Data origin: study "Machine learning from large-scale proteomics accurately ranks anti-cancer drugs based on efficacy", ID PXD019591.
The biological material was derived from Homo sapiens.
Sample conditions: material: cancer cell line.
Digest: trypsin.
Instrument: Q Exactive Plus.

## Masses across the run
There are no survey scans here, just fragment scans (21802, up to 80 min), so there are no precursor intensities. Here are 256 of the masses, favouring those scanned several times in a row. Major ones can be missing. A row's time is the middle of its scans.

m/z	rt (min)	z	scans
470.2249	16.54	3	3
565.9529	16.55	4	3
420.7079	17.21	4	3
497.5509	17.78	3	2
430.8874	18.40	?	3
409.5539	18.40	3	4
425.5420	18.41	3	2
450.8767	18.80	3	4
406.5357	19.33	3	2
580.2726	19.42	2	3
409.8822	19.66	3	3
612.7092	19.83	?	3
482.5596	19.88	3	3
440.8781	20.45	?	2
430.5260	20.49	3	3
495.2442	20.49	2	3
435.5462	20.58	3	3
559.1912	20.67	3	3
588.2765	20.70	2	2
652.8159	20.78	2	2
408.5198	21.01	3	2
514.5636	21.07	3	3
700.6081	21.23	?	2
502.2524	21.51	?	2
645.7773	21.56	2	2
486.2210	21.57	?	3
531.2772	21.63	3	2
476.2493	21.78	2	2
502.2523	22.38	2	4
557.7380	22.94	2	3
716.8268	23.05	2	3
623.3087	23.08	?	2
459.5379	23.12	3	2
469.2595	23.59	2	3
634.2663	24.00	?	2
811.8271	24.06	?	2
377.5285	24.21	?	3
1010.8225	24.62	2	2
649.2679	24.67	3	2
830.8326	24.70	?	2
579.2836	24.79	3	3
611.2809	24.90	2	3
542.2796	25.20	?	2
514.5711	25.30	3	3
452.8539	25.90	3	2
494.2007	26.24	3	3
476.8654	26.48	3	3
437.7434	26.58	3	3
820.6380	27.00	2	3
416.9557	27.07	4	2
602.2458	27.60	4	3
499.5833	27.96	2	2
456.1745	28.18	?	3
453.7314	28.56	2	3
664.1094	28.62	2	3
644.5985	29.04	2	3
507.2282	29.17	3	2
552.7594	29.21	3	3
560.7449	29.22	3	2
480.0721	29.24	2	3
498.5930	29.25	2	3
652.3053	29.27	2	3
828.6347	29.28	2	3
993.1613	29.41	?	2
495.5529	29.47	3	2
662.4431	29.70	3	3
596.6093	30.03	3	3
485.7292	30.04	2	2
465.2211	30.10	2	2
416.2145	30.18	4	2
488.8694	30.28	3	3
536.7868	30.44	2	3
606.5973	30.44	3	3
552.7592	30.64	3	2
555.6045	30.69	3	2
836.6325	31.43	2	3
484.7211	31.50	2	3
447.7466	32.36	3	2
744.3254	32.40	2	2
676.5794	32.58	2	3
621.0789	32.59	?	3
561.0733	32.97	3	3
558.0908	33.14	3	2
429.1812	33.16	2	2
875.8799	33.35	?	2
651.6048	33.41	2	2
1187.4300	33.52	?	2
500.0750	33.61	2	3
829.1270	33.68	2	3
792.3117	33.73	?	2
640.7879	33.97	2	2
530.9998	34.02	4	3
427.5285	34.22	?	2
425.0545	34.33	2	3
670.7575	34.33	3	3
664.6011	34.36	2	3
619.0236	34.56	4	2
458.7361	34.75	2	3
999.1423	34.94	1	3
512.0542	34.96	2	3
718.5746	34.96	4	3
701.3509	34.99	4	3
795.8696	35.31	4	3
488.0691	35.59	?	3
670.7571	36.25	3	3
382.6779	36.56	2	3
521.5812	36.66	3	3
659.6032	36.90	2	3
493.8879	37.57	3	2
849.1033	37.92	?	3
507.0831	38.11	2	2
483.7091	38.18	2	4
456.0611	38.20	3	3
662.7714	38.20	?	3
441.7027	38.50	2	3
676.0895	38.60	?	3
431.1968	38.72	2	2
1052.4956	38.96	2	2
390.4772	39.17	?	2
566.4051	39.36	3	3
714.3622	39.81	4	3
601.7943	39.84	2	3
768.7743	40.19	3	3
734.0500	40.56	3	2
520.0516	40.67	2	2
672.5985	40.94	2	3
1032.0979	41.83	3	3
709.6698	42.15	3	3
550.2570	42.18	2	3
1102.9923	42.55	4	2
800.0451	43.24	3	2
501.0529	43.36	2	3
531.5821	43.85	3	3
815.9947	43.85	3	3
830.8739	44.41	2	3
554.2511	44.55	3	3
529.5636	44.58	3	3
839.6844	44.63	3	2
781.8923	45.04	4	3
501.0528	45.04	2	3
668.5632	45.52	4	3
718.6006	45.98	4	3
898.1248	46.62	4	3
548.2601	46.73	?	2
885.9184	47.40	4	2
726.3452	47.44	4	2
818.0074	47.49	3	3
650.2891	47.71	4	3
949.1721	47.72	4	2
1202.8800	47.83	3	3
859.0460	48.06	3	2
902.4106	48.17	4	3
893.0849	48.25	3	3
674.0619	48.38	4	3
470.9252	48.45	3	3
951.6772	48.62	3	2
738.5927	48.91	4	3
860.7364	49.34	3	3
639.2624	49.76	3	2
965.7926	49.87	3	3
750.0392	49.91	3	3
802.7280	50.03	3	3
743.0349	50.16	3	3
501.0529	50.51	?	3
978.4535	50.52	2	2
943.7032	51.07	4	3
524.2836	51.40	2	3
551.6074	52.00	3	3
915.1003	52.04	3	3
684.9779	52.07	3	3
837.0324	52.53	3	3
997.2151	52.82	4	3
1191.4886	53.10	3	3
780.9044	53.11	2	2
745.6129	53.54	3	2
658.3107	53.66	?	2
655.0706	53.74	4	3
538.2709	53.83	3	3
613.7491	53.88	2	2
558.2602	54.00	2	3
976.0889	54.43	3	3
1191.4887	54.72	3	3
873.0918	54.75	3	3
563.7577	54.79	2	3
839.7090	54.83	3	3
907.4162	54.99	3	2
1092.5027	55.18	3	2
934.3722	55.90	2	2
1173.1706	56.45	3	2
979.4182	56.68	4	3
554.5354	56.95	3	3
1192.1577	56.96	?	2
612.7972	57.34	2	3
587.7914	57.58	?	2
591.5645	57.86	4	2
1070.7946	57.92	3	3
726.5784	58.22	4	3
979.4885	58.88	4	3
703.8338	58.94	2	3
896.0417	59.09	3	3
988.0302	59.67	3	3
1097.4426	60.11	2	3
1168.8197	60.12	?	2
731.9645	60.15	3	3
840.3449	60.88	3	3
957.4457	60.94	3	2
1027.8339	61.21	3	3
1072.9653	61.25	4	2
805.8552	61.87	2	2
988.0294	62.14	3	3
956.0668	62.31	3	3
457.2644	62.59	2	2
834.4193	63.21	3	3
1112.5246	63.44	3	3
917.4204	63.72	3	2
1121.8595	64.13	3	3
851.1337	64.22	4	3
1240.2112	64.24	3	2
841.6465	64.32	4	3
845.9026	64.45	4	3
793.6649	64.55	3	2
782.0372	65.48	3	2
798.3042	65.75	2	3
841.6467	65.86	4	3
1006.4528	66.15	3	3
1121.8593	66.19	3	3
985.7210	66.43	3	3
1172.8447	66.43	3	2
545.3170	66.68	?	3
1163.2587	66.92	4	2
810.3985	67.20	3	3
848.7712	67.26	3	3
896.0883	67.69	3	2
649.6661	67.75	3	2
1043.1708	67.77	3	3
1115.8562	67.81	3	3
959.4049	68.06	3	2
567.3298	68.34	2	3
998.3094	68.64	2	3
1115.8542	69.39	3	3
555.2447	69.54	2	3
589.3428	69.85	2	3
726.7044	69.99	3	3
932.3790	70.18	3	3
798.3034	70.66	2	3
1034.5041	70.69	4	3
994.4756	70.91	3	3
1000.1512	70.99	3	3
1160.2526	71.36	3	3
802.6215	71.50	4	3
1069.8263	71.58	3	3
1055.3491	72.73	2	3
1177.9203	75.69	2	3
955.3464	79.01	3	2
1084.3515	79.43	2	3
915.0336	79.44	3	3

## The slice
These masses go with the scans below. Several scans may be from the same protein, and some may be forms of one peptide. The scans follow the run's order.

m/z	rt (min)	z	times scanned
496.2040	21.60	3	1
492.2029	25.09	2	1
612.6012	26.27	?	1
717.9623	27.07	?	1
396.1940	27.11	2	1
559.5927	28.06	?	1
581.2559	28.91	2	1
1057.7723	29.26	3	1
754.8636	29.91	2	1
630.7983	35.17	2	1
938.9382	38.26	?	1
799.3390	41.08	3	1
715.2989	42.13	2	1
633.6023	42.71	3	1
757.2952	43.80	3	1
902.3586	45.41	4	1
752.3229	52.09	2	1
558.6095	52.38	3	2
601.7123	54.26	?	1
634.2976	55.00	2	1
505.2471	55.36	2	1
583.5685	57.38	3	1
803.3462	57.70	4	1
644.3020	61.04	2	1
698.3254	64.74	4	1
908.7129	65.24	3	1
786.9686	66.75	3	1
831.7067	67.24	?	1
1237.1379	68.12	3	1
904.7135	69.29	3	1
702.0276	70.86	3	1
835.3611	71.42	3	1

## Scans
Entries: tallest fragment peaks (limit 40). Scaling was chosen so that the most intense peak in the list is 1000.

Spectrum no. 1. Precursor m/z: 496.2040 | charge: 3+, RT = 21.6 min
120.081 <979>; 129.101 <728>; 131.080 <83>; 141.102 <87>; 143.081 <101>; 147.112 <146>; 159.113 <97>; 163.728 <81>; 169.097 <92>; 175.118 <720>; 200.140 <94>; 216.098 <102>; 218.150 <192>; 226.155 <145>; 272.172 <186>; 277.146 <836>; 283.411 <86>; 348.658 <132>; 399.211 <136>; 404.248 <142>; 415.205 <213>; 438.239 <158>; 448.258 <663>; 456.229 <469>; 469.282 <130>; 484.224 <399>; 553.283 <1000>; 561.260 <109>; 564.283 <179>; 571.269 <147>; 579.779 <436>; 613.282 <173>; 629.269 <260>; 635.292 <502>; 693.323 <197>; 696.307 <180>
Putative IDs:
1) GSRNS[+79.9663]PDEC[+57.0215]SVAK, probability 0.95
Source protein: Transcriptional regulator ERG (ERG, P11308)
Assigned peaks:
| m/z | ion |
|---|---|
| 129.101 | y1-H2O |
| 147.112 | y1 |
| 159.113 | y3++ |
| 200.140 | y2-H2O |
| 218.150 | y2 |
| 348.658 | b7-H3PO4++ |
| 404.248 | y4 |
| 415.205 | b4 |
| 484.224 | b5-H3PO4 |
| 564.283 | y5 |
| 693.323 | y6 |
| 696.307 | b7-H3PO4 |

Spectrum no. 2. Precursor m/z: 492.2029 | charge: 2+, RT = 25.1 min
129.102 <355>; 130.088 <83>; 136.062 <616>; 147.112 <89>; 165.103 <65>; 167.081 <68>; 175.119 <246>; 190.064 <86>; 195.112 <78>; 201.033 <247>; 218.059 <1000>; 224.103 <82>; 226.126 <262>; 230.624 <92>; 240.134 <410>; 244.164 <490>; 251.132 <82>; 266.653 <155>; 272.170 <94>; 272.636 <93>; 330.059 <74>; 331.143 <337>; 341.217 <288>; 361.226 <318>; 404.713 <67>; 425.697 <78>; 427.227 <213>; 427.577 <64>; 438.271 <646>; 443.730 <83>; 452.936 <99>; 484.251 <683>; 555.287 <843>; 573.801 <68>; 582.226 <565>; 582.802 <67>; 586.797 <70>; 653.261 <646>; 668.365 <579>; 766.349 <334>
Putative IDs:
1) GC[+57.0215]LAGGGS[+79.9663]PK, probability 0.99
Source protein: Caspase recruitment domain-containing protein 9 (CARD9, Q9H257)
Assigned peaks:
| m/z | ion |
|---|---|
| 129.102 | y1-H2O |
| 130.088 | y1-NH3 |
| 147.112 | y1 |
| 190.064 | a2 |
| 218.059 | b2 |
| 244.164 | y2 |
| 331.143 | b3 |
| 427.227 | y5-H3PO4 |
| 484.251 | y6-H3PO4 |
| 555.287 | y7-H3PO4 |
| 582.226 | y6 |
| 653.261 | y7 |
| 668.365 | y8-H3PO4 |
| 766.349 | y8 |

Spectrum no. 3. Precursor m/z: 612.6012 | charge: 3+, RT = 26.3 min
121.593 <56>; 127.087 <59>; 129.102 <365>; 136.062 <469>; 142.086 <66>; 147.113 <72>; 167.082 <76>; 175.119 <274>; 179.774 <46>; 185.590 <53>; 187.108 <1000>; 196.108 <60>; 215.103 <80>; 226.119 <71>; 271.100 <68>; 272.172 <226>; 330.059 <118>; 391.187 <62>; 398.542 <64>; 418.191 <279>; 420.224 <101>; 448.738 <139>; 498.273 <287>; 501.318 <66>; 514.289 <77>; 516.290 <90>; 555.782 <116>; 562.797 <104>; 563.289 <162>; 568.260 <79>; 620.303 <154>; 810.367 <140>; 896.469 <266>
Putative IDs:
1) S[+79.9663]NSEVEDVGPTSHNRK, probability 0.65
2) SNS[+79.9663]EVEDVGPTSHNRK, probability 0.20
Source protein: Probable ATP-dependent RNA helicase DDX10 (DDX10, Q13206)
Assigned peaks (first sequence):
| m/z | ion |
|---|---|
| 129.102 | y1-H2O |
| 147.113 | y1 |
| 271.100 | b3-H3PO4 |
| 420.224 | y7++ |
| 448.738 | y8++ |
| 498.273 | y9++ |
| 555.782 | y10++ |
| 620.303 | y11++ |
| 896.469 | y8 |

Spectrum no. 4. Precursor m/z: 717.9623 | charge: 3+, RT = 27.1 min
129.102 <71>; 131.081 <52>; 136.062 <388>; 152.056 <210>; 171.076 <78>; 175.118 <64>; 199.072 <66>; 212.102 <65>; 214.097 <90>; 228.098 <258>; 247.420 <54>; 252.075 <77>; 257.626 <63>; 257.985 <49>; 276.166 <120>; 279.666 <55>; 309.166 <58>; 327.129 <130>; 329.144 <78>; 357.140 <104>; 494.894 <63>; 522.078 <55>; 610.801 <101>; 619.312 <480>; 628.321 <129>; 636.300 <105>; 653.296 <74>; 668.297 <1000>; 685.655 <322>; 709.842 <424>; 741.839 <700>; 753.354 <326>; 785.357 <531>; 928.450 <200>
Putative IDs:
1) S[+79.9663]ASEQSPNVSHSAHM[+15.9949]TETR, probability 0.45
2) SAS[+79.9663]EQSPNVSHSAHM[+15.9949]TETR, probability 0.45
Source protein: Transcription factor HIVEP3 (HIVEP3, Q5T1R4)
Assigned peaks (first sequence):
| m/z | ion |
|---|---|
| 175.118 | y1 |
| 228.098 | b3-H3PO4 |
| 276.166 | y2 |
| 357.140 | b4-H3PO4 |
| 636.300 | y11++ |
| 653.296 | y5 |
| 709.842 | y13-CH4SO++ |
| 741.839 | y13++ |
| 753.354 | y14-CH4SO++ |
| 785.357 | y14++ |

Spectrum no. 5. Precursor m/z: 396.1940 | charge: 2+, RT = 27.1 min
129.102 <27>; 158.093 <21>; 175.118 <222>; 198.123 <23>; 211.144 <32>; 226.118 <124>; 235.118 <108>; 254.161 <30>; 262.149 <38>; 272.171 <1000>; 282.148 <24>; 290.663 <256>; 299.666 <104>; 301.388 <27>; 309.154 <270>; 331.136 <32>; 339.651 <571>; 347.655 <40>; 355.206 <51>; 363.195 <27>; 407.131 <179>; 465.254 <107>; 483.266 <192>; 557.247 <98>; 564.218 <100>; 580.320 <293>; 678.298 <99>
Putative IDs:
1) LPAAS[+79.9663]PR, probability 0.75
Source protein: Protein FAM186B (FAM186B, Q8IYM0), if the peptide is right
Assigned peaks:
| m/z | ion |
|---|---|
| 158.093 | y1-NH3 |
| 175.118 | y1 |
| 211.144 | b2 |
| 254.161 | y2-H2O |
| 272.171 | y2 |
| 290.663 | y6-H3PO4++ |
| 331.136 | y6-NH3++ |
| 339.651 | y6++ |
| 407.131 | int. PAAS[+79.9663] |
| 483.266 | y5-H3PO4 |
| 564.218 | y5-NH3 |
| 580.320 | y6-H3PO4 |
| 678.298 | y6 |

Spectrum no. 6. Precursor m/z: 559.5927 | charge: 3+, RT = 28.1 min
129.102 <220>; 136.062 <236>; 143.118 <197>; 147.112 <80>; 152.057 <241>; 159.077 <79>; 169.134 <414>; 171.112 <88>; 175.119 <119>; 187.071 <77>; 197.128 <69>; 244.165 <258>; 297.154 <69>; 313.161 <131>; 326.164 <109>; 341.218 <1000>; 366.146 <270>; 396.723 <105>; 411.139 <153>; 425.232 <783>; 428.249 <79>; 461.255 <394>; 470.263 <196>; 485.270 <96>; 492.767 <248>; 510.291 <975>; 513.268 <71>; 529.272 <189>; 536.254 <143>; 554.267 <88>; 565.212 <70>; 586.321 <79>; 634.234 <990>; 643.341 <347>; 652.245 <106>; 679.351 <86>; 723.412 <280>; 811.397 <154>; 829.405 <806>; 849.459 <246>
Putative IDs:
1) SRS[+79.9663]PGSPVGEGTGSPPK, probability 0.90
2) S[+79.9663]RSPGSPVGEGTGSPPK, probability 0.10
Source protein: Alpha-adducin (ADD1, P35611)
Assigned peaks (first sequence):
| m/z | ion |
|---|---|
| 129.102 | y1-H2O |
| 147.112 | y1 |
| 159.077 | int. GT |
| 169.134 | int. PV-CO |
| 171.112 | y3++ |
| 187.071 | int. GE |
| 197.128 | int. PV |
| 244.165 | y2 |
| 313.161 | b3-H3PO4 |
| 326.164 | b7-H3PO4++ |
| 341.218 | y3 |
| 366.146 | b7-H2O++ |
| 411.139 | b3 |
| 428.249 | y4 |
| 485.270 | y5 |
| 513.268 | y11++ |
| 554.267 | b6-H3PO4 |
| 565.212 | b5 |
| 586.321 | y6 |
| 634.234 | b6-H2O |
| 643.341 | y7 |
| 652.245 | b6 |
| 811.397 | y9-H2O |
| 829.405 | y9 |

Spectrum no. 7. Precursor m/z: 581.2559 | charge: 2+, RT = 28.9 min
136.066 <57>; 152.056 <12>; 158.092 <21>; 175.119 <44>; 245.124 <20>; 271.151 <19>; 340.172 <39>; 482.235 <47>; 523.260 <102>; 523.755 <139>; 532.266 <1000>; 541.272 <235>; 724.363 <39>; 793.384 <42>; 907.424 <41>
Putative IDs:
1) RNS[+79.9663]LEGYSR, probability 0.98
Source protein: Putative RNA-binding protein 15B (RBM15B, Q8NDT2)
Assigned peaks:
| m/z | ion |
|---|---|
| 158.092 | y1-NH3 |
| 175.119 | y1 |
| 245.124 | y2-NH3 |
| 271.151 | b2 |
| 340.172 | b3-H3PO4 |
| 482.235 | y4 |
| 532.266 | precursor-H3PO4++ |
| 724.363 | y6 |
| 793.384 | y7-H3PO4 |
| 907.424 | y8-H3PO4 |

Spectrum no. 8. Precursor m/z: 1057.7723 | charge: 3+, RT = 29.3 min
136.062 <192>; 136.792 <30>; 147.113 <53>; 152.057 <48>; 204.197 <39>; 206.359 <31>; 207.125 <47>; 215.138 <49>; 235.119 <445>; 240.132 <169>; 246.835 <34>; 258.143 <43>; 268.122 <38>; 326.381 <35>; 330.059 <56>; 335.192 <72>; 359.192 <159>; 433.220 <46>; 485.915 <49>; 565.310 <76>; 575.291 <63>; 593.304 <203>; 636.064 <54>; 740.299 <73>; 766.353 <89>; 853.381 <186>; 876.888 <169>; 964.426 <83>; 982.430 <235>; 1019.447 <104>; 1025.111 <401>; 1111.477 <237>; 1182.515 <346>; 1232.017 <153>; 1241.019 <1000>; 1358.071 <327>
Putative IDs:
1) GSLTPHPAAC[+57.0215]DKDGQTDS[+79.9663]AAEESSSQETSK, probability 0.50
2) GSLTPHPAAC[+57.0215]DKDGQT[+79.9663]DSAAEESSSQETSK, probability 0.35
Source protein: Peregrin (BRPF1, P55201)
Assigned peaks (first sequence):
| m/z | ion |
|---|---|
| 147.113 | y1 |
| 207.125 | int. PH-CO |
| 215.138 | int. LT |
| 235.119 | int. PH |
| 240.132 | b3-H2O |
| 258.143 | b3 |
| 335.192 | y3 |
| 359.192 | b4 |
| 433.220 | int. TPHP |
| 565.310 | a6 |
| 575.291 | b6-H2O |
| 593.304 | b6 |
| 766.353 | y7 |
| 853.381 | y8 |
| 964.426 | y9-H2O |
| 982.430 | y9 |
| 1025.111 | precursor-H3PO4+++ |
| 1111.477 | y10 |
| 1182.515 | y11 |
| 1241.019 | y24-H3PO4++ |
| 1358.071 | y26-H3PO4++ |

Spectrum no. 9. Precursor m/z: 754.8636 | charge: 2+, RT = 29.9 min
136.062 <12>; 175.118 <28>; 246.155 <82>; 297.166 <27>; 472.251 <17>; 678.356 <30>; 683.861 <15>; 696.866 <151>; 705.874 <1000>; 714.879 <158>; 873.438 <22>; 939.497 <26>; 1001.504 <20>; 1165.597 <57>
Putative IDs:
1) RAS[+79.9663]LQASTAAPEAR, probability 0.90
Source protein: AMP deaminase 2 (AMPD2, Q01433)
Assigned peaks:
| m/z | ion |
|---|---|
| 175.118 | y1 |
| 246.155 | y2 |
| 297.166 | b3-H3PO4 |
| 472.251 | y4 |
| 705.874 | precursor-H3PO4++ |
| 873.438 | y9 |
| 939.497 | b10-H3PO4 |
| 1001.504 | y10 |
| 1165.597 | b12-H3PO4 |

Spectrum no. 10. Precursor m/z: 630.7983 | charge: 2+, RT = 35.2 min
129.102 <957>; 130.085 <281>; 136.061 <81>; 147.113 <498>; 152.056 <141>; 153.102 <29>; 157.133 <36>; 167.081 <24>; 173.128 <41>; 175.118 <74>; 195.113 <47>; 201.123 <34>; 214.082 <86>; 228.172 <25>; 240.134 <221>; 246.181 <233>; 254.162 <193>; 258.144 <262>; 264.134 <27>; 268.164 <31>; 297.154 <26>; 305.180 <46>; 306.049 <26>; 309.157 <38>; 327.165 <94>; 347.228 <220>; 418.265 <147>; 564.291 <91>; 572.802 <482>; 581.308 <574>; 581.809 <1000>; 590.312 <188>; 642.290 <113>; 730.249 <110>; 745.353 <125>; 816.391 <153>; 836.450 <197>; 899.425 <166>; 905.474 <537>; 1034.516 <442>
Putative IDs:
1) KES[+79.9663]SSMLATVK, probability 0.95
Source protein: Protein ITPRID2 (ITPRID2, P28290)
Assigned peaks:
| m/z | ion |
|---|---|
| 129.102 | y1-H2O |
| 130.085 | y1-NH3 |
| 147.113 | y1 |
| 173.128 | int. TV-CO |
| 201.123 | int. TV |
| 228.172 | y2-H2O |
| 240.134 | b2-H2O |
| 246.181 | y2 |
| 258.144 | b2 |
| 327.165 | b3-H3PO4 |
| 347.228 | y3 |
| 418.265 | y4 |
| 581.809 | precursor-H3PO4++ |
| 730.249 | b6 |
| 745.353 | b7-H3PO4 |
| 816.391 | b8-H3PO4 |
| 836.450 | y8 |
| 905.474 | y9-H3PO4 |
| 1034.516 | y10-H3PO4 |

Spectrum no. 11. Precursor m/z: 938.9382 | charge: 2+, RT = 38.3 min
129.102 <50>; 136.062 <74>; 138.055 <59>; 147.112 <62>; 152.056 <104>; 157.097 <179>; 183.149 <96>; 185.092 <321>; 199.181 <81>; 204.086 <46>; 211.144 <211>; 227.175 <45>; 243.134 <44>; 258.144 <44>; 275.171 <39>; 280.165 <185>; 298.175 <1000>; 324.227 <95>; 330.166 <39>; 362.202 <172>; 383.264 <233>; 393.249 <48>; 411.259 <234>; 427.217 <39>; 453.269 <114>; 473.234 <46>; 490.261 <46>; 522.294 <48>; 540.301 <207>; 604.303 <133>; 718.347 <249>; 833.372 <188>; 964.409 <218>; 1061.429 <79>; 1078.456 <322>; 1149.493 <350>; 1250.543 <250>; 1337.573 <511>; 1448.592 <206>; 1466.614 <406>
Putative IDs:
1) SPLIESTANMDNNQSQK, probability 0.99
Source protein: Protein phosphatase 1 regulatory subunit 12A (PPP1R12A, O14974)
Assigned peaks:
| m/z | ion |
|---|---|
| 129.102 | y1-H2O |
| 147.112 | y1 |
| 157.097 | a2 |
| 183.149 | int. PL-CO |
| 185.092 | b2 |
| 199.181 | int. LI-CO |
| 211.144 | int. PL |
| 227.175 | int. LI |
| 243.134 | int. IE |
| 258.144 | y2-NH3 |
| 275.171 | y2 |
| 280.165 | b3-H2O |
| 298.175 | b3 |
| 324.227 | int. PLI |
| 330.166 | int. IES |
| 362.202 | y3 |
| 383.264 | a4 |
| 393.249 | b4-H2O |
| 411.259 | b4 |
| 453.269 | int. PLIE |
| 473.234 | y4-NH3 |
| 490.261 | y4 |
| 522.294 | b5-H2O |
| 540.301 | b5 |
| 604.303 | y5 |
| 718.347 | y6 |
| 833.372 | y7 |
| 964.409 | y8 |
| 1061.429 | y9-NH3 |
| 1078.456 | y9 |
| 1149.493 | y10 |
| 1250.543 | y11 |
| 1337.573 | y12 |
| 1448.592 | y13-H2O |
| 1466.614 | y13 |

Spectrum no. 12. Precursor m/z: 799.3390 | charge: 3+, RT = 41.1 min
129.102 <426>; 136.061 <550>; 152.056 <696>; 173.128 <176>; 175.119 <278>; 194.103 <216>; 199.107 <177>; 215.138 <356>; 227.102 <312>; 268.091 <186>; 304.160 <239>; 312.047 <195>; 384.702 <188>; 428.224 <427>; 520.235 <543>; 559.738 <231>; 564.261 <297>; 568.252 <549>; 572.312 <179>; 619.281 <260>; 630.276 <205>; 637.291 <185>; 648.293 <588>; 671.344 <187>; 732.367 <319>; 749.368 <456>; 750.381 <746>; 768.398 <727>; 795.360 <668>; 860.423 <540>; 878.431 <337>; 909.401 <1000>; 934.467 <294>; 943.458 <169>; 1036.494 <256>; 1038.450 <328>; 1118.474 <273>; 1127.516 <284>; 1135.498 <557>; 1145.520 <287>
Putative IDs:
1) ELEQHIQTS[+79.9663]DPENFQSEER, probability 0.65
2) ELEQHIQT[+79.9663]SDPENFQSEER, probability 0.35
Source protein: Ubiquitin carboxyl-terminal hydrolase 47 (USP47, Q96K76)
Assigned peaks (first sequence):
| m/z | ion |
|---|---|
| 175.119 | y1 |
| 199.107 | int. PE-CO |
| 215.138 | a2 |
| 227.102 | int. PE |
| 304.160 | y2 |
| 520.235 | y4 |
| 559.738 | y9-NH3++ |
| 568.252 | y9++ |
| 619.281 | b5-H2O |
| 630.276 | y5-H2O |
| 637.291 | b5 |
| 648.293 | y5 |
| 732.367 | b6-H2O |
| 750.381 | b6 |
| 795.360 | y6 |
| 860.423 | b7-H2O |
| 878.431 | b7 |
| 909.401 | y7 |
| 1038.450 | y8 |
| 1118.474 | y9-NH3 |
| 1135.498 | y9 |

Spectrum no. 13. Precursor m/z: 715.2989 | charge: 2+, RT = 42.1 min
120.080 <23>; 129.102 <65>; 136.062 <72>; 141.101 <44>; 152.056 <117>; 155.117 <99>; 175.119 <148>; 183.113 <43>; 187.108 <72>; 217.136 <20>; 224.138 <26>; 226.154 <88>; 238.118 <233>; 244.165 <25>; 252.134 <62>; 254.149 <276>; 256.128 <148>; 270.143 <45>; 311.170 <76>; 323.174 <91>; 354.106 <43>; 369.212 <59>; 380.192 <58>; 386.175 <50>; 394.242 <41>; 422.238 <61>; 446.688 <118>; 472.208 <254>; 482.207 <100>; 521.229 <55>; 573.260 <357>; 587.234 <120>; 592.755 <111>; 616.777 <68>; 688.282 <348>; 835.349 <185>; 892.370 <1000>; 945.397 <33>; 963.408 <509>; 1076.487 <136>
Putative IDs:
1) VSS[+79.9663]LAGFTDC[+57.0215]HR, probability 0.99
Source protein: Transient receptor potential cation channel subfamily M member 7 (TRPM7, Q96QT4)
Assigned peaks:
| m/z | ion |
|---|---|
| 120.080 | F immonium |
| 175.119 | y1 |
| 187.108 | b2 |
| 256.128 | b3-H3PO4 |
| 354.106 | b3 |
| 369.212 | b4-H3PO4 |
| 446.688 | y7++ |
| 472.208 | y3 |
| 482.207 | y8++ |
| 573.260 | y10-H3PO4++ |
| 587.234 | y4 |
| 616.777 | y11-H3PO4++ |
| 688.282 | y5 |
| 835.349 | y6 |
| 892.370 | y7 |
| 945.397 | y8-H2O |
| 963.408 | y8 |
| 1076.487 | y9 |

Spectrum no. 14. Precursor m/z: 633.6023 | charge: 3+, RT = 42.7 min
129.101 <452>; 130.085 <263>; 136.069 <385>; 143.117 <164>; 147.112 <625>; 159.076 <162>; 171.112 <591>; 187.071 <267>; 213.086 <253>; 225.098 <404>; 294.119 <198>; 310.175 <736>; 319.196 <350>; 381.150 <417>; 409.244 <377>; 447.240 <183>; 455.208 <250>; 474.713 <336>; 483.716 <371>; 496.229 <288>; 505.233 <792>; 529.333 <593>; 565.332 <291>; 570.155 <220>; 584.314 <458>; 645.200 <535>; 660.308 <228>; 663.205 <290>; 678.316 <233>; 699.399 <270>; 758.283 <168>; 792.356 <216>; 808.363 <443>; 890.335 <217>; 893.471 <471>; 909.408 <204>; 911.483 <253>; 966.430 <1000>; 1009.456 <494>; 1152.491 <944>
Putative IDs:
1) SHS[+79.9663]SPSLNPDTS[+79.9663]PITAK, probability 0.40
2) SHSS[+79.9663]PSLNPDTS[+79.9663]PITAK, probability 0.35
3) SHS[+79.9663]SPSLNPDT[+79.9663]SPITAK, probability 0.10
4) SHSS[+79.9663]PSLNPDT[+79.9663]SPITAK, probability 0.10
Source protein: PH and SEC7 domain-containing protein 3 (PSD3, Q9NYI0)
Assigned peaks (first sequence):
| m/z | ion |
|---|---|
| 129.101 | y1-H2O |
| 130.085 | y1-NH3 |
| 147.112 | y1 |
| 213.086 | int. PD |
| 225.098 | b2 |
| 294.119 | b3-H3PO4 |
| 319.196 | y3 |
| 381.150 | b4-H3PO4 |
| 496.229 | y9-H2O++ |
| 505.233 | y9++ |
| 529.333 | y5 |
| 645.200 | b6-H2O |
| 663.205 | b6 |
| 678.316 | b7-H3PO4 |
| 699.399 | y7-H3PO4 |
| 758.283 | b7-H2O |
| 792.356 | b8-H3PO4 |
| 890.335 | b8 |
| 911.483 | y9-H3PO4 |
| 1009.456 | y9 |

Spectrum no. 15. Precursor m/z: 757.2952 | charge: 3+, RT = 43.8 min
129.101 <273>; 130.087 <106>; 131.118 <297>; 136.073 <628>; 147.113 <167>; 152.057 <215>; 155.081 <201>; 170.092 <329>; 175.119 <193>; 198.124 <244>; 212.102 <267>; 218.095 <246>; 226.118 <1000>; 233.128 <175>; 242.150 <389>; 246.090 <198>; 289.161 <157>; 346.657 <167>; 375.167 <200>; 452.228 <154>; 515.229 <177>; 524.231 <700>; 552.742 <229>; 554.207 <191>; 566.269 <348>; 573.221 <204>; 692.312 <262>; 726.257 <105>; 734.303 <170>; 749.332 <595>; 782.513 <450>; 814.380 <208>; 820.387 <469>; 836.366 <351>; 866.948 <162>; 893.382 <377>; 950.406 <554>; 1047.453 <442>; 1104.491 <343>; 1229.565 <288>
Putative IDs:
1) NMGGPYGGGNYGPGGSGGS[+79.9663]GGYGGR, probability 0.99
Source protein: Heterogeneous nuclear ribonucleoproteins A2/B1 (HNRNPA2B1, P22626)
Assigned peaks:
| m/z | ion |
|---|---|
| 155.081 | int. GP |
| 175.119 | y1 |
| 212.102 | int. GGP |
| 218.095 | a2 |
| 246.090 | b2 |
| 289.161 | y3 |
| 346.657 | y8-H3PO4++ |
| 375.167 | y9-H3PO4++ |
| 452.228 | y4 |
| 524.231 | y13-H3PO4++ |
| 552.742 | y14-H3PO4++ |
| 566.269 | y6 |
| 573.221 | y13++ |
| 692.312 | y8-H3PO4 |
| 734.303 | b8 |
| 749.332 | y9-H3PO4 |
| 836.366 | y10-H3PO4 |
| 893.382 | y11-H3PO4 |
| 950.406 | y12-H3PO4 |
| 1047.453 | y13-H3PO4 |
| 1104.491 | y14-H3PO4 |

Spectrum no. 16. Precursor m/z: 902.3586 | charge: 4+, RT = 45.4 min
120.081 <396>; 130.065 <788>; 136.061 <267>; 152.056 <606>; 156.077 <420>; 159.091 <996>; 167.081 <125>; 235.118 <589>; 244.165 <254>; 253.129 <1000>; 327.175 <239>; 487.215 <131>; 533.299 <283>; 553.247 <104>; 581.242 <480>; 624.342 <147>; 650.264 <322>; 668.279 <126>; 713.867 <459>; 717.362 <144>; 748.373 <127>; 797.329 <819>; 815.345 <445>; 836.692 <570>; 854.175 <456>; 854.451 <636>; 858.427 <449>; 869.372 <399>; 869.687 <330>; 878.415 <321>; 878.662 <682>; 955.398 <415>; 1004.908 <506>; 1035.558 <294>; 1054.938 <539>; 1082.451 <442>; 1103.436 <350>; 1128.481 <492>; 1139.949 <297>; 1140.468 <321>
Putative IDs:
1) RS[+79.9663]TGVSFWTQDSDENEQEQQS[+79.9663]DTEEGSNKK, probability 0.20
2) RS[+79.9663]TGVSFWTQDS[+79.9663]DENEQEQQSDTEEGSNKK, probability 0.10
3) RST[+79.9663]GVSFWTQDSDENEQEQQS[+79.9663]DTEEGSNKK, probability 0.10
4) RS[+79.9663]TGVSFWTQDSDENEQEQQSDT[+79.9663]EEGSNKK, probability 0.05
Source protein: Protein phosphatase 1 regulatory subunit 12A (PPP1R12A, O14974), if the peptide is right
Assigned peaks (first sequence):
| m/z | ion |
|---|---|
| 120.081 | F immonium |
| 159.091 | W immonium |
| 327.175 | b3-H3PO4 |
| 533.299 | y5 |
| 553.247 | a5 |
| 581.242 | b5 |
| 650.264 | b6-H2O |
| 668.279 | b6 |
| 717.362 | b7-H3PO4 |
| 797.329 | b7-H2O |
| 815.345 | b7 |
| 1082.451 | y19-H3PO4++ |
| 1139.949 | y20-H3PO4++ |

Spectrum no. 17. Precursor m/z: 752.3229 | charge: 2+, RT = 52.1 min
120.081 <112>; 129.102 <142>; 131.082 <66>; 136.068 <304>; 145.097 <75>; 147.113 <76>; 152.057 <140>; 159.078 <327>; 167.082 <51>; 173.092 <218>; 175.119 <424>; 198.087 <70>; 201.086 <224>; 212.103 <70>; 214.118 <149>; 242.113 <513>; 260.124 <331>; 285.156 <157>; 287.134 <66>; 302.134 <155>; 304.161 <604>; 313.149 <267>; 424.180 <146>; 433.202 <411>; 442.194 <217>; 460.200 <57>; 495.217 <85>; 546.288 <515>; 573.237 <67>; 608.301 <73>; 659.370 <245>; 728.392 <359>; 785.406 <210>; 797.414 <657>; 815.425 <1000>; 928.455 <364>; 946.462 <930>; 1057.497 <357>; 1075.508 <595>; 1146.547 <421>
Putative IDs:
1) TGTAEMSS[+79.9663]ILEER, probability 0.90
2) TGTAEMS[+79.9663]SILEER, probability 0.10
Source protein: ATP synthase F(1) complex subunit alpha, mitochondrial (ATP5F1A, P25705)
Assigned peaks (first sequence):
| m/z | ion |
|---|---|
| 131.082 | a2 |
| 145.097 | int. TA-CO |
| 159.078 | b2 |
| 173.092 | int. TA |
| 175.119 | y1 |
| 201.086 | int. AE |
| 242.113 | b3-H2O |
| 260.124 | b3 |
| 287.134 | y2-NH3 |
| 302.134 | int. TAE |
| 304.161 | y2 |
| 313.149 | b4-H2O |
| 433.202 | y3 |
| 442.194 | b5-H2O |
| 460.200 | b5 |
| 546.288 | y4 |
| 573.237 | b6-H2O |
| 659.370 | y5 |
| 728.392 | y6-H3PO4 |
| 815.425 | y7-H3PO4 |
| 946.462 | y8-H3PO4 |
| 1075.508 | y9-H3PO4 |
| 1146.547 | y10-H3PO4 |

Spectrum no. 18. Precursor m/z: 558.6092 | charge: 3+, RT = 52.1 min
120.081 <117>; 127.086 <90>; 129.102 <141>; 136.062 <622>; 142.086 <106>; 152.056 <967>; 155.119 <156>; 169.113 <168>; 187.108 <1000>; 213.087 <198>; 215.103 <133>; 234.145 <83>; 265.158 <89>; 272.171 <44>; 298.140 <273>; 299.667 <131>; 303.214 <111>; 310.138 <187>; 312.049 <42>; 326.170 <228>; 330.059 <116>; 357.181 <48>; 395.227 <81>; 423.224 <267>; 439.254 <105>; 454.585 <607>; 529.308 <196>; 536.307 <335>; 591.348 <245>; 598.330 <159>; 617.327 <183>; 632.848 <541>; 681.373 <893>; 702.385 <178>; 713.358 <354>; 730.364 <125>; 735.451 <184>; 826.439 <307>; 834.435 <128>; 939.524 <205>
Putative IDs:
1) DVPPDILLDS[+79.9663]PERK, probability 0.99
Source protein: Nipped-B-like protein (NIPBL, Q6KC79)
Assigned peaks:
| m/z | ion |
|---|---|
| 129.102 | y1-H2O |
| 187.108 | a2 |
| 213.087 | int. PD |
| 215.103 | b2 |
| 265.158 | y4++ |
| 299.667 | y5-H3PO4++ |
| 303.214 | y2 |
| 310.138 | int. PPD |
| 326.170 | int. PDI |
| 357.181 | y6-H3PO4++ |
| 423.224 | int. PPDI |
| 439.254 | int. PDIL |
| 529.308 | y4 |
| 536.307 | int. PPDIL |
| 598.330 | y5-H3PO4 |
| 632.848 | y11-H3PO4++ |
| 681.373 | y12-H3PO4++ |
| 713.358 | y6-H3PO4 |
| 730.364 | y12++ |
| 826.439 | y7-H3PO4 |
| 939.524 | y8-H3PO4 |

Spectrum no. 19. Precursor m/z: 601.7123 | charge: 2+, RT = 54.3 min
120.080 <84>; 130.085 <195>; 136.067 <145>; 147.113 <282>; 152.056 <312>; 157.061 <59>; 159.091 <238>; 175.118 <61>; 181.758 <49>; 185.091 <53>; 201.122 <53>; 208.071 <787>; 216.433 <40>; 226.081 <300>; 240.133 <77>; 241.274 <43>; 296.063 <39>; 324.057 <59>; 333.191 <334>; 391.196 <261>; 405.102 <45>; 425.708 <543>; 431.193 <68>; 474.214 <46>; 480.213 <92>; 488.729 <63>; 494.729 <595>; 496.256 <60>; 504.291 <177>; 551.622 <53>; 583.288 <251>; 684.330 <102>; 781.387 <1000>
Putative IDs:
1) S[+79.9663]SS[+79.9663]PTSYWK, probability 0.75
2) SS[+79.9663]S[+79.9663]PTSYWK, probability 0.25
Source protein: Unconventional myosin-XVIIIa (MYO18A, Q92614)
Assigned peaks (first sequence):
| m/z | ion |
|---|---|
| 130.085 | y1-NH3 |
| 147.113 | y1 |
| 157.061 | b2-H3PO4 |
| 159.091 | W immonium |
| 324.057 | b3-H3PO4 |
| 333.191 | y2 |
| 391.196 | y6++ |
| 425.708 | y7-H3PO4++ |
| 496.256 | y3 |
| 583.288 | y4 |
| 684.330 | y5 |
| 781.387 | y6 |

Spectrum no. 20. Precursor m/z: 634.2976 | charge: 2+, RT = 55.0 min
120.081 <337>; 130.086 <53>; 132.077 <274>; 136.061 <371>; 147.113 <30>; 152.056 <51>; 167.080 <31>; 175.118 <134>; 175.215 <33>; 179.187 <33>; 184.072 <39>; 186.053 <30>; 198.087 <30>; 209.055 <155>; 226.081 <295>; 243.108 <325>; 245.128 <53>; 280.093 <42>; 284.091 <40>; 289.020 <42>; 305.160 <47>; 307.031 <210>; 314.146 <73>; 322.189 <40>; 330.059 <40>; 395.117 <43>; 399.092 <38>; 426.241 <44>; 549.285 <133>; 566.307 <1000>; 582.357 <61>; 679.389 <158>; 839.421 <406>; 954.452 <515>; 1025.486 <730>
Putative IDs:
1) NQADC[+57.0215]IPFFR, probability 0.99
Source protein: Myeloperoxidase (MPO, P05164)
Assigned peaks:
| m/z | ion |
|---|---|
| 120.081 | F immonium |
| 175.118 | y1 |
| 226.081 | b2-NH3 |
| 243.108 | b2 |
| 245.128 | int. PF |
| 305.160 | y2-NH3 |
| 314.146 | b3 |
| 322.189 | y2 |
| 549.285 | y4-NH3 |
| 566.307 | y4 |
| 679.389 | y5 |
| 839.421 | y6 |
| 954.452 | y7 |
| 1025.486 | y8 |

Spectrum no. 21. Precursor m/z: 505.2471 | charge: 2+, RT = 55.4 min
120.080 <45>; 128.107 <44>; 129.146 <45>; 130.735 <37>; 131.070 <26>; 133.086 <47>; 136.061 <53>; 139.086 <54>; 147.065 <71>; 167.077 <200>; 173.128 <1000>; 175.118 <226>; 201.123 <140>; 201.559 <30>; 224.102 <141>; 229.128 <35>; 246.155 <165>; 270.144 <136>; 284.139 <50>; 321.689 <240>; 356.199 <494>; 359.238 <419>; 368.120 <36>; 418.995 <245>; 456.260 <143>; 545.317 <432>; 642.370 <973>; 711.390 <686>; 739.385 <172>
Putative IDs:
1) SIS[+79.9663]PWLAR, probability 0.99
Source protein: Zinc finger and BTB domain-containing protein 46 (ZBTB46, Q86UZ6)
Assigned peaks:
| m/z | ion |
|---|---|
| 173.128 | a2 |
| 175.118 | y1 |
| 201.123 | b2 |
| 229.128 | y2-NH3 |
| 246.155 | y2 |
| 270.144 | b3-H3PO4 |
| 284.139 | int. PW |
| 321.689 | y5++ |
| 356.199 | y6-H3PO4++ |
| 359.238 | y3 |
| 368.120 | b3 |
| 456.260 | precursor-H3PO4++ |
| 545.317 | y4 |
| 642.370 | y5 |
| 711.390 | y6-H3PO4 |

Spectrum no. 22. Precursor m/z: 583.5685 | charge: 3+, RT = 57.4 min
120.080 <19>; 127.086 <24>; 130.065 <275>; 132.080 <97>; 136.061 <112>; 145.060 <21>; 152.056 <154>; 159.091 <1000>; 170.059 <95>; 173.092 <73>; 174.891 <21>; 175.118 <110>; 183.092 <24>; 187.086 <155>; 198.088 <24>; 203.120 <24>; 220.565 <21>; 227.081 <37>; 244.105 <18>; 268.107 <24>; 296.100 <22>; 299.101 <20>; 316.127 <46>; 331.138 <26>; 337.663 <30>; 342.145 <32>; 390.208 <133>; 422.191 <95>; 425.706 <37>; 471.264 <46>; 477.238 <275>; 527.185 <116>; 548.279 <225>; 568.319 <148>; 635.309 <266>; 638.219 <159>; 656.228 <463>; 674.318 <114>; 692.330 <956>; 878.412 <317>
Putative IDs:
1) SSDS[+79.9663]WEVWGSASTNR, probability 0.50
2) S[+79.9663]SDSWEVWGSASTNR, probability 0.25
3) SS[+79.9663]DSWEVWGSASTNR, probability 0.20
Source protein: ADP-ribosylation factor GTPase-activating protein 1 (ARFGAP1, Q8N6T3)
Assigned peaks (first sequence):
| m/z | ion |
|---|---|
| 145.060 | int. GS |
| 159.091 | W immonium |
| 175.118 | y1 |
| 244.105 | int. WG |
| 316.127 | int. WE |
| 331.138 | int. WGS |
| 337.663 | y7-H2O++ |
| 390.208 | y3 |
| 477.238 | y4 |
| 548.279 | y5 |
| 635.309 | y6 |
| 674.318 | y7-H2O |
| 692.330 | y7 |
| 878.412 | y8 |

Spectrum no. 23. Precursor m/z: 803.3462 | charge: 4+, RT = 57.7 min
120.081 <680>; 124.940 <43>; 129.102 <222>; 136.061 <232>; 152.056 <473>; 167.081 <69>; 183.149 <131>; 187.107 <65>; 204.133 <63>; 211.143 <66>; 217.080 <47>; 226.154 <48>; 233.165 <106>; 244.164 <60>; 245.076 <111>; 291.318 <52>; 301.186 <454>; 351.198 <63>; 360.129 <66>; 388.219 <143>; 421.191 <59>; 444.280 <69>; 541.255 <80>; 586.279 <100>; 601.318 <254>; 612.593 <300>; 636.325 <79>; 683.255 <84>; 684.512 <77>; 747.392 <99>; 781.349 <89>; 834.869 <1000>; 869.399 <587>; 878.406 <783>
Putative IDs:
1) AS[+79.9663]PITNDGEDEFVPSDGLDKDEYTFSPGK, probability 0.75
2) ASPITNDGEDEFVPS[+79.9663]DGLDKDEYTFSPGK, probability 0.05
3) ASPIT[+79.9663]NDGEDEFVPSDGLDKDEYTFSPGK, probability 0.05
Source protein: DNA topoisomerase 2-beta (TOP2B, Q02880)
Assigned peaks (first sequence):
| m/z | ion |
|---|---|
| 120.081 | F immonium |
| 129.102 | y1-H2O |
| 183.149 | int. PI-CO |
| 187.107 | y2-NH3 |
| 204.133 | y2 |
| 211.143 | int. PI |
| 217.080 | int. ED-CO |
| 245.076 | int. ED |
| 301.186 | y3 |
| 351.198 | b4-H3PO4 |
| 388.219 | y4 |
| 586.279 | y10++ |
| 636.325 | y6 |
| 869.399 | y16-H2O++ |
| 878.406 | y16++ |

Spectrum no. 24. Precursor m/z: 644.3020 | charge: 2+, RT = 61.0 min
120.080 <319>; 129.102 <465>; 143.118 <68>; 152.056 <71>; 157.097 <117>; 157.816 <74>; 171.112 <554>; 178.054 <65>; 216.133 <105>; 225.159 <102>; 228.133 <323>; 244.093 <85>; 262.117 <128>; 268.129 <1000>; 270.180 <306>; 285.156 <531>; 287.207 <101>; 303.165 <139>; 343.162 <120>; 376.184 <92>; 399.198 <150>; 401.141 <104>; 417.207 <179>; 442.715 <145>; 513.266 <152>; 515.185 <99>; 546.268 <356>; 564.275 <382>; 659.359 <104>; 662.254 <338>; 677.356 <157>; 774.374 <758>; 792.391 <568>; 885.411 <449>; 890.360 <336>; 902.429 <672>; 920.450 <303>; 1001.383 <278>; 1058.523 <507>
Putative IDs:
1) LGVQDLFNSS[+79.9663]K, probability 0.75
2) LGVQDLFNS[+79.9663]SK, probability 0.25
Source protein: Leukocyte elastase inhibitor (SERPINB1, P30740)
Assigned peaks (first sequence):
| m/z | ion |
|---|---|
| 120.080 | F immonium |
| 129.102 | y1-H2O |
| 143.118 | a2 |
| 157.097 | int. GV |
| 171.112 | b2 |
| 216.133 | y2-H3PO4 |
| 228.133 | int. VQ |
| 244.093 | int. QD |
| 262.117 | int. FN |
| 270.180 | b3 |
| 285.156 | int. GVQ |
| 303.165 | y3-H3PO4 |
| 343.162 | int. VQD |
| 376.184 | int. DLF |
| 401.141 | y3 |
| 417.207 | y4-H3PO4 |
| 513.266 | b5 |
| 515.185 | y4 |
| 564.275 | y5-H3PO4 |
| 662.254 | y5 |
| 677.356 | y6-H3PO4 |
| 792.391 | y7-H3PO4 |
| 890.360 | y7 |
| 920.450 | y8-H3PO4 |

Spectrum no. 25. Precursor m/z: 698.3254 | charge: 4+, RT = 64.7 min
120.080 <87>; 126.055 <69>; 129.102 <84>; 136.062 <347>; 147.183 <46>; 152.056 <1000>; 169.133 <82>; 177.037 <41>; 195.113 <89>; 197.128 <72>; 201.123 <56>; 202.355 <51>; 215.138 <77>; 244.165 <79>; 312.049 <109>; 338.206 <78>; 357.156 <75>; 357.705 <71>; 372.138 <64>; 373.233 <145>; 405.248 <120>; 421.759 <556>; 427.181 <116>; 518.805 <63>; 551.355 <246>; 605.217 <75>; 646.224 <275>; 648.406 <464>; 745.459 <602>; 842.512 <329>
Putative IDs:
1) ESEVC[+57.0215]PVPTNS[+79.9663]PS[+79.9663]PPPLPPPPPLPK, probability 0.60
2) ESEVC[+57.0215]PVPT[+79.9663]NSPS[+79.9663]PPPLPPPPPLPK, probability 0.10
3) ESEVC[+57.0215]PVPT[+79.9663]NS[+79.9663]PSPPPLPPPPPLPK, probability 0.05
4) ES[+79.9663]EVC[+57.0215]PVPTNSPS[+79.9663]PPPLPPPPPLPK, probability 0.05
Source protein: Zinc finger and BTB domain-containing protein 21 (ZBTB21, Q9ULJ3)
Assigned peaks (first sequence):
| m/z | ion |
|---|---|
| 129.102 | y1-H2O |
| 169.133 | int. PV-CO |
| 195.113 | int. PP |
| 197.128 | int. PV |
| 244.165 | y2 |
| 357.156 | int. VC[+57.0215]P |
| 373.233 | y7++ |
| 405.248 | int. PPPL |
| 421.759 | y8++ |
| 427.181 | b4-H2O |
| 551.355 | y5 |
| 605.217 | b5 |
| 648.406 | y6 |
| 745.459 | y7 |
| 842.512 | y8 |

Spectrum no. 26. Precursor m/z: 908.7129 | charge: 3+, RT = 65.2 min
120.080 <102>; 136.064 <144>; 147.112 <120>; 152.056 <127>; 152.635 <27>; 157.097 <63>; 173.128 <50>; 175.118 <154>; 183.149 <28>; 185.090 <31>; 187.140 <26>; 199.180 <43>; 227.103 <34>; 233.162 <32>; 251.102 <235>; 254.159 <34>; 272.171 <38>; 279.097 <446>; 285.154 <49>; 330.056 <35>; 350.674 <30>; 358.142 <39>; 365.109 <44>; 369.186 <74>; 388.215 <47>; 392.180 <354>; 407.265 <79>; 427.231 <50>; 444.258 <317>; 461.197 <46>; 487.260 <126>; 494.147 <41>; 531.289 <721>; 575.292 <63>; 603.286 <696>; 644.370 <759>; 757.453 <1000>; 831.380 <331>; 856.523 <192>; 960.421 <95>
Putative IDs:
1) DYILDSEGDSDDS[+79.9663]C[+57.0215]DTVILSPTAR, probability 0.40
2) DYILDSEGDS[+79.9663]DDSC[+57.0215]DTVILSPTAR, probability 0.20
3) DYILDSEGDSDDSC[+57.0215]DT[+79.9663]VILSPTAR, probability 0.20
4) DYILDS[+79.9663]EGDSDDSC[+57.0215]DTVILSPTAR, probability 0.10
Source protein: SPRY domain-containing protein 3 (SPRYD3, Q8NCJ5)
Assigned peaks (first sequence):
| m/z | ion |
|---|---|
| 157.097 | int. SP-CO |
| 175.118 | y1 |
| 185.090 | int. SP |
| 251.102 | a2 |
| 279.097 | b2 |
| 392.180 | b3 |
| 427.231 | y4-NH3 |
| 444.258 | y4 |
| 531.289 | y5 |
| 644.370 | y6 |
| 757.453 | y7 |
| 856.523 | y8 |
| 960.421 | y18-H3PO4++ |

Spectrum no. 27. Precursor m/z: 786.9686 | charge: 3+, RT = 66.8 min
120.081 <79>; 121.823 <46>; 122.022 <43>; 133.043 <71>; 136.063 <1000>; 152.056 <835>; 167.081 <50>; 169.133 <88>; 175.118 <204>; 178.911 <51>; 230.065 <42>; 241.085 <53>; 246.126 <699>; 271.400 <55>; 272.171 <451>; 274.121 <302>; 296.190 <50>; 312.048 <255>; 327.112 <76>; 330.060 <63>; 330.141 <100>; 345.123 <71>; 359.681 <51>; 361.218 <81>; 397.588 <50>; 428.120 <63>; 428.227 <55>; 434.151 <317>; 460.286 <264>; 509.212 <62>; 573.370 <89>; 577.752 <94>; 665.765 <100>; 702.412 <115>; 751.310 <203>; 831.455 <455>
Putative IDs:
1) C[+57.0215]IC[+57.0215]PSLPYS[+79.9663]PVSS[+79.9663]PQSS[+79.9663]PR, probability 0.25
2) C[+57.0215]IC[+57.0215]PSLPYSPVS[+79.9663]S[+79.9663]PQSS[+79.9663]PR, probability 0.20
3) C[+57.0215]IC[+57.0215]PSLPYS[+79.9663]PVS[+79.9663]SPQSS[+79.9663]PR, probability 0.10
4) C[+57.0215]IC[+57.0215]PS[+79.9663]LPYSPVSS[+79.9663]PQSS[+79.9663]PR, probability 0.10
Source protein: Calcium/calmodulin-dependent protein kinase kinase 2 (CAMKK2, Q96RR4), if the peptide is right
Assigned peaks (first sequence):
| m/z | ion |
|---|---|
| 133.043 | a1 |
| 175.118 | y1 |
| 246.126 | a2 |
| 272.171 | y2 |
| 274.121 | b2 |
| 327.112 | int. C[+57.0215]PS-H2O |
| 345.123 | int. C[+57.0215]PS |
| 428.120 | int. PYS[+79.9663] |
| 428.227 | y4-H3PO4 |
| 434.151 | b3 |
| 751.310 | y6 |

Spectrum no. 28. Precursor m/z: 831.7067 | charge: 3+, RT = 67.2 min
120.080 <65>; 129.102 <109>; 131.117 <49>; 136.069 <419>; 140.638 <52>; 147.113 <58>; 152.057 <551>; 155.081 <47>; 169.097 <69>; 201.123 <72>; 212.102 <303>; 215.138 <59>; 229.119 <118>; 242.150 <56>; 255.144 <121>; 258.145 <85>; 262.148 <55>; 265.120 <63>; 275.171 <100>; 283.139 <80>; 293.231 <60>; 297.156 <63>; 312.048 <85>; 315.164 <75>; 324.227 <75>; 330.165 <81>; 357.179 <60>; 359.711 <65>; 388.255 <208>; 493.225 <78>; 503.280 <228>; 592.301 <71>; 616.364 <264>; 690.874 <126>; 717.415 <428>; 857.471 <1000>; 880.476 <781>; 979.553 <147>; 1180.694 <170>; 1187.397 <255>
Putative IDs:
1) NSITDS[+79.9663]QMDDVEVVYTIDIQK, probability 0.70
2) NSIT[+79.9663]DSQMDDVEVVYTIDIQK, probability 0.20
3) NS[+79.9663]ITDSQMDDVEVVYTIDIQK, probability 0.10
Source protein: BRCA1-A complex subunit Abraxas 1 (ABRAXAS1, Q6UWZ7)
Assigned peaks (first sequence):
| m/z | ion |
|---|---|
| 129.102 | y1-H2O |
| 147.113 | y1 |
| 258.145 | y2-NH3 |
| 275.171 | y2 |
| 297.156 | b3-H2O |
| 315.164 | b3 |
| 330.165 | int. ITD |
| 357.179 | int. DIQ |
| 388.255 | y3 |
| 493.225 | int. YTID |
| 503.280 | y4 |
| 616.364 | y5 |
| 717.415 | y6 |
| 880.476 | y7 |
| 979.553 | y8 |
| 1187.397 | b10 |

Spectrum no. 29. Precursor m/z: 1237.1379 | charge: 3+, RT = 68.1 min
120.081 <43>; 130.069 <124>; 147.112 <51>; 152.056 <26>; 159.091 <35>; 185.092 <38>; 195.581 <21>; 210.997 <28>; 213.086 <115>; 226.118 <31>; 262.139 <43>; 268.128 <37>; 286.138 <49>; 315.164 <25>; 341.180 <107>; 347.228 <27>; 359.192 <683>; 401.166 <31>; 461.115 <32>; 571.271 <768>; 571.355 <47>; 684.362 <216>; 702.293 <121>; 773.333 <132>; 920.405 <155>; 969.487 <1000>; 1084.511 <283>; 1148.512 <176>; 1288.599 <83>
Putative IDs:
1) AKDEEEAFLDWS[+79.9663]DDDDDDDDGFDPSTLPDPDK, probability 0.90
Source protein: Probable ATP-dependent RNA helicase DDX10 (DDX10, Q13206)
Assigned peaks:
| m/z | ion |
|---|---|
| 120.081 | F immonium |
| 147.112 | y1 |
| 159.091 | W immonium |
| 185.092 | int. PS |
| 213.086 | int. DP |
| 262.139 | y2 |
| 286.138 | y5++ |
| 315.164 | b3 |
| 341.180 | y3-H2O |
| 359.192 | y3 |
| 401.166 | int. DPST |
| 461.115 | int. DDDD |
| 571.271 | y5 |
| 684.362 | y6 |
| 702.293 | b6 |
| 773.333 | b7 |
| 920.405 | b8 |
| 969.487 | y9 |
| 1084.511 | y10 |
| 1148.512 | b10 |
| 1288.599 | y12 |

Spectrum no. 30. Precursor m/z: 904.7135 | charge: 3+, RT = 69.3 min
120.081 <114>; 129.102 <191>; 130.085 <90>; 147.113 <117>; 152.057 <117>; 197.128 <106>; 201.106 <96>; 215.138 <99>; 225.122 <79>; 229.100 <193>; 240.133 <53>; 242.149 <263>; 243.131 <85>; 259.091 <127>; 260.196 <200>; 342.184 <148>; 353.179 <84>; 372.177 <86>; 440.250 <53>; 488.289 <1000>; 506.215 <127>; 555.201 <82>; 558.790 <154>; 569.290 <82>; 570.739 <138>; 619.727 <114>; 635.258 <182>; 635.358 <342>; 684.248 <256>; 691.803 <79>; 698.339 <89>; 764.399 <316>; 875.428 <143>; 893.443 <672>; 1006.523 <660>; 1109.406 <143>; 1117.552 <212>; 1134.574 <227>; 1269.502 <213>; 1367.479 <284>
Putative IDs:
1) KELS[+79.9663]EES[+79.9663]EDEELQLEEFPMLK, probability 0.99
Source protein: DnaJ homolog subfamily C member 2 (DNAJC2, Q99543)
Assigned peaks:
| m/z | ion |
|---|---|
| 120.081 | F immonium |
| 129.102 | y1-H2O |
| 130.085 | y1-NH3 |
| 147.113 | y1 |
| 201.106 | int. PM-CO |
| 215.138 | int. EL-CO |
| 225.122 | int. EL-H2O |
| 229.100 | int. PM |
| 240.133 | b2-H2O |
| 242.149 | int. LQ |
| 243.131 | int. EL |
| 259.091 | int. EE |
| 260.196 | y2 |
| 342.184 | int. PML |
| 372.177 | int. EEL |
| 440.250 | b4-H3PO4 |
| 488.289 | y4 |
| 555.201 | b9-H3PO4++ |
| 558.790 | y9-H2O++ |
| 569.290 | b5-H3PO4 |
| 619.727 | b10-H3PO4++ |
| 635.358 | y5 |
| 684.248 | b11-H3PO4++ |
| 698.339 | b6-H3PO4 |
| 764.399 | y6 |
| 893.443 | y7 |
| 1006.523 | y8 |
| 1109.406 | b9-H3PO4 |
| 1117.552 | y9-NH3 |
| 1134.574 | y9 |
| 1367.479 | b11-H3PO4 |

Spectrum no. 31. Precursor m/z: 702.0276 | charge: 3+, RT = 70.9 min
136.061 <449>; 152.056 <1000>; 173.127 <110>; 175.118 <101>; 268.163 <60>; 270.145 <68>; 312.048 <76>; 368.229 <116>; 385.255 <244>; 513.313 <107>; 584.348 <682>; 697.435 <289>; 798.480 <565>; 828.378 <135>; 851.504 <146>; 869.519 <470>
Putative IDs:
1) S[+79.9663]ISLGDSEGPIVATLAQPLR, probability 0.45
2) SIS[+79.9663]LGDSEGPIVATLAQPLR, probability 0.25
3) SISLGDS[+79.9663]EGPIVATLAQPLR, probability 0.20
Source protein: WD repeat-containing protein 62 (WDR62, O43379)
Assigned peaks (first sequence):
| m/z | ion |
|---|---|
| 175.118 | y1 |
| 268.163 | int. GPI |
| 270.145 | b3-H3PO4 |
| 368.229 | y3-NH3 |
| 385.255 | y3 |
| 513.313 | y4 |
| 584.348 | y5 |
| 697.435 | y6 |
| 798.480 | y7 |
| 828.378 | b9-H3PO4 |
| 851.504 | y8-H2O |
| 869.519 | y8 |

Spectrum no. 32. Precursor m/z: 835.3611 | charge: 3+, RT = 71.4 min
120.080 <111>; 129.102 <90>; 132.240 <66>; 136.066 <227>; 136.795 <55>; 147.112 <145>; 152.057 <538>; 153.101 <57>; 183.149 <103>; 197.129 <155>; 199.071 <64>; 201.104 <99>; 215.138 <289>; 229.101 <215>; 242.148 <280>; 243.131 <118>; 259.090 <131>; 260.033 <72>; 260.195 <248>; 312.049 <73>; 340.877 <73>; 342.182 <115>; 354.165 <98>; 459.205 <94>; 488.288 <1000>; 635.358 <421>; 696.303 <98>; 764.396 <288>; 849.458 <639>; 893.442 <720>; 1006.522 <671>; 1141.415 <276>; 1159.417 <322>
Relative to scan 30, this peptide measures about 208.06 Da lighter. The peaks in common include scan 30's y1, y2, y4, y5, y6, y7 and y8.
Putative IDs:
1) ELSEES[+79.9663]EDEELQLEEFPMLK, probability 0.80
2) ELS[+79.9663]EESEDEELQLEEFPMLK, probability 0.20
Source protein: DnaJ homolog subfamily C member 2 (DNAJC2, Q99543)
Assigned peaks (first sequence):
| m/z | ion |
|---|---|
| 120.080 | F immonium |
| 129.102 | y1-H2O |
| 147.112 | y1 |
| 201.104 | int. PM-CO |
| 215.138 | a2 |
| 229.101 | int. PM |
| 242.148 | int. LQ |
| 243.131 | b2 |
| 259.090 | int. EE |
| 260.195 | y2 |
| 342.182 | int. PML |
| 459.205 | b4 |
| 488.288 | y4 |
| 635.358 | y5 |
| 764.396 | y6 |
| 893.442 | y7 |
| 1006.522 | y8 |
| 1159.417 | b10-H3PO4 |

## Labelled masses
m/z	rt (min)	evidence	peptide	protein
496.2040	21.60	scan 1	GSRNS[+79.9663]PDEC[+57.0215]SVAK	ERG
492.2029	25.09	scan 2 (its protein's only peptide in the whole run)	GC[+57.0215]LAGGGS[+79.9663]PK	CARD9 (rests on one peptide)
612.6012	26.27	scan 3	S[+79.9663]NSEVEDVGPTSHNRK (site uncertain)	DDX10
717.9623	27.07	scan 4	S[+79.9663]ASEQSPNVSHSAHM[+15.9949]TETR (site uncertain)	HIVEP3
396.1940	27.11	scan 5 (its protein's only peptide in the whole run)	LPAAS[+79.9663]PR (uncertain)	FAM186B, if the peptide is right (rests on one peptide)
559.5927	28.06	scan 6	SRS[+79.9663]PGSPVGEGTGSPPK (site uncertain)	ADD1
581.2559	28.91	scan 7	RNS[+79.9663]LEGYSR	RBM15B
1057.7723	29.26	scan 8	GSLTPHPAAC[+57.0215]DKDGQTDS[+79.9663]AAEESSSQETSK (site uncertain)	BRPF1
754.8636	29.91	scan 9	RAS[+79.9663]LQASTAAPEAR	AMPD2
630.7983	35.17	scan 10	KES[+79.9663]SSMLATVK	ITPRID2
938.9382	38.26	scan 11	SPLIESTANMDNNQSQK	PPP1R12A
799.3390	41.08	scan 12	ELEQHIQTS[+79.9663]DPENFQSEER (site uncertain)	USP47
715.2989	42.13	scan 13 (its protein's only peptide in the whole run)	VSS[+79.9663]LAGFTDC[+57.0215]HR	TRPM7 (rests on one peptide)
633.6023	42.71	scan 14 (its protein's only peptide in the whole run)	SHS[+79.9663]SPSLNPDTS[+79.9663]PITAK (site uncertain)	PSD3 (rests on one peptide)
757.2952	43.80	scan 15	NMGGPYGGGNYGPGGSGGS[+79.9663]GGYGGR	HNRNPA2B1
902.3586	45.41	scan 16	RS[+79.9663]TGVSFWTQDSDENEQEQQS[+79.9663]DTEEGSNKK (only a guess)	PPP1R12A, if the peptide is right
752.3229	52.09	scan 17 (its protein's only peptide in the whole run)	TGTAEMSS[+79.9663]ILEER (site uncertain)	ATP5F1A (rests on one peptide)
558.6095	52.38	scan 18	DVPPDILLDS[+79.9663]PERK	NIPBL
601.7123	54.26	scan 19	S[+79.9663]SS[+79.9663]PTSYWK (site uncertain)	MYO18A
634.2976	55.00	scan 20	NQADC[+57.0215]IPFFR	MPO
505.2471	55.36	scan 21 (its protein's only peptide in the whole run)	SIS[+79.9663]PWLAR	ZBTB46 (rests on one peptide)
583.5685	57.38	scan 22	SSDS[+79.9663]WEVWGSASTNR (site uncertain)	ARFGAP1
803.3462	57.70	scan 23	AS[+79.9663]PITNDGEDEFVPSDGLDKDEYTFSPGK (site uncertain)	TOP2B
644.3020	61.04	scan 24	LGVQDLFNSS[+79.9663]K (site uncertain)	SERPINB1
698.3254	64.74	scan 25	ESEVC[+57.0215]PVPTNS[+79.9663]PS[+79.9663]PPPLPPPPPLPK (site uncertain)	ZBTB21
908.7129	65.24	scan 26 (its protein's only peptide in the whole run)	DYILDSEGDSDDS[+79.9663]C[+57.0215]DTVILSPTAR (site uncertain)	SPRYD3 (rests on one peptide)
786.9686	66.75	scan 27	C[+57.0215]IC[+57.0215]PSLPYS[+79.9663]PVSS[+79.9663]PQSS[+79.9663]PR (only a guess)	CAMKK2, if the peptide is right
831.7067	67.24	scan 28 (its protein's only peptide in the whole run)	NSITDS[+79.9663]QMDDVEVVYTIDIQK (site uncertain)	ABRAXAS1 (rests on one peptide)
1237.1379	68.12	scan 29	AKDEEEAFLDWS[+79.9663]DDDDDDDDGFDPSTLPDPDK	DDX10
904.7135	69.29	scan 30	KELS[+79.9663]EES[+79.9663]EDEELQLEEFPMLK	DNAJC2
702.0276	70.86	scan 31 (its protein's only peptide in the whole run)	S[+79.9663]ISLGDSEGPIVATLAQPLR (site uncertain)	WDR62 (rests on one peptide)
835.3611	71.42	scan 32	ELSEES[+79.9663]EDEELQLEEFPMLK (site uncertain)	DNAJC2

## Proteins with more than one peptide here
- Scans 3 and 29: 2 peptides of Probable ATP-dependent RNA helicase DDX10 (DDX10, Q13206). These scans cover residues 769-800 and 829-844 of its 875 residues.
- Scans 30 and 32: 2 peptides of DnaJ homolog subfamily C member 2 (DNAJC2, Q99543). These scans cover residues 57-77 of its 621 residues.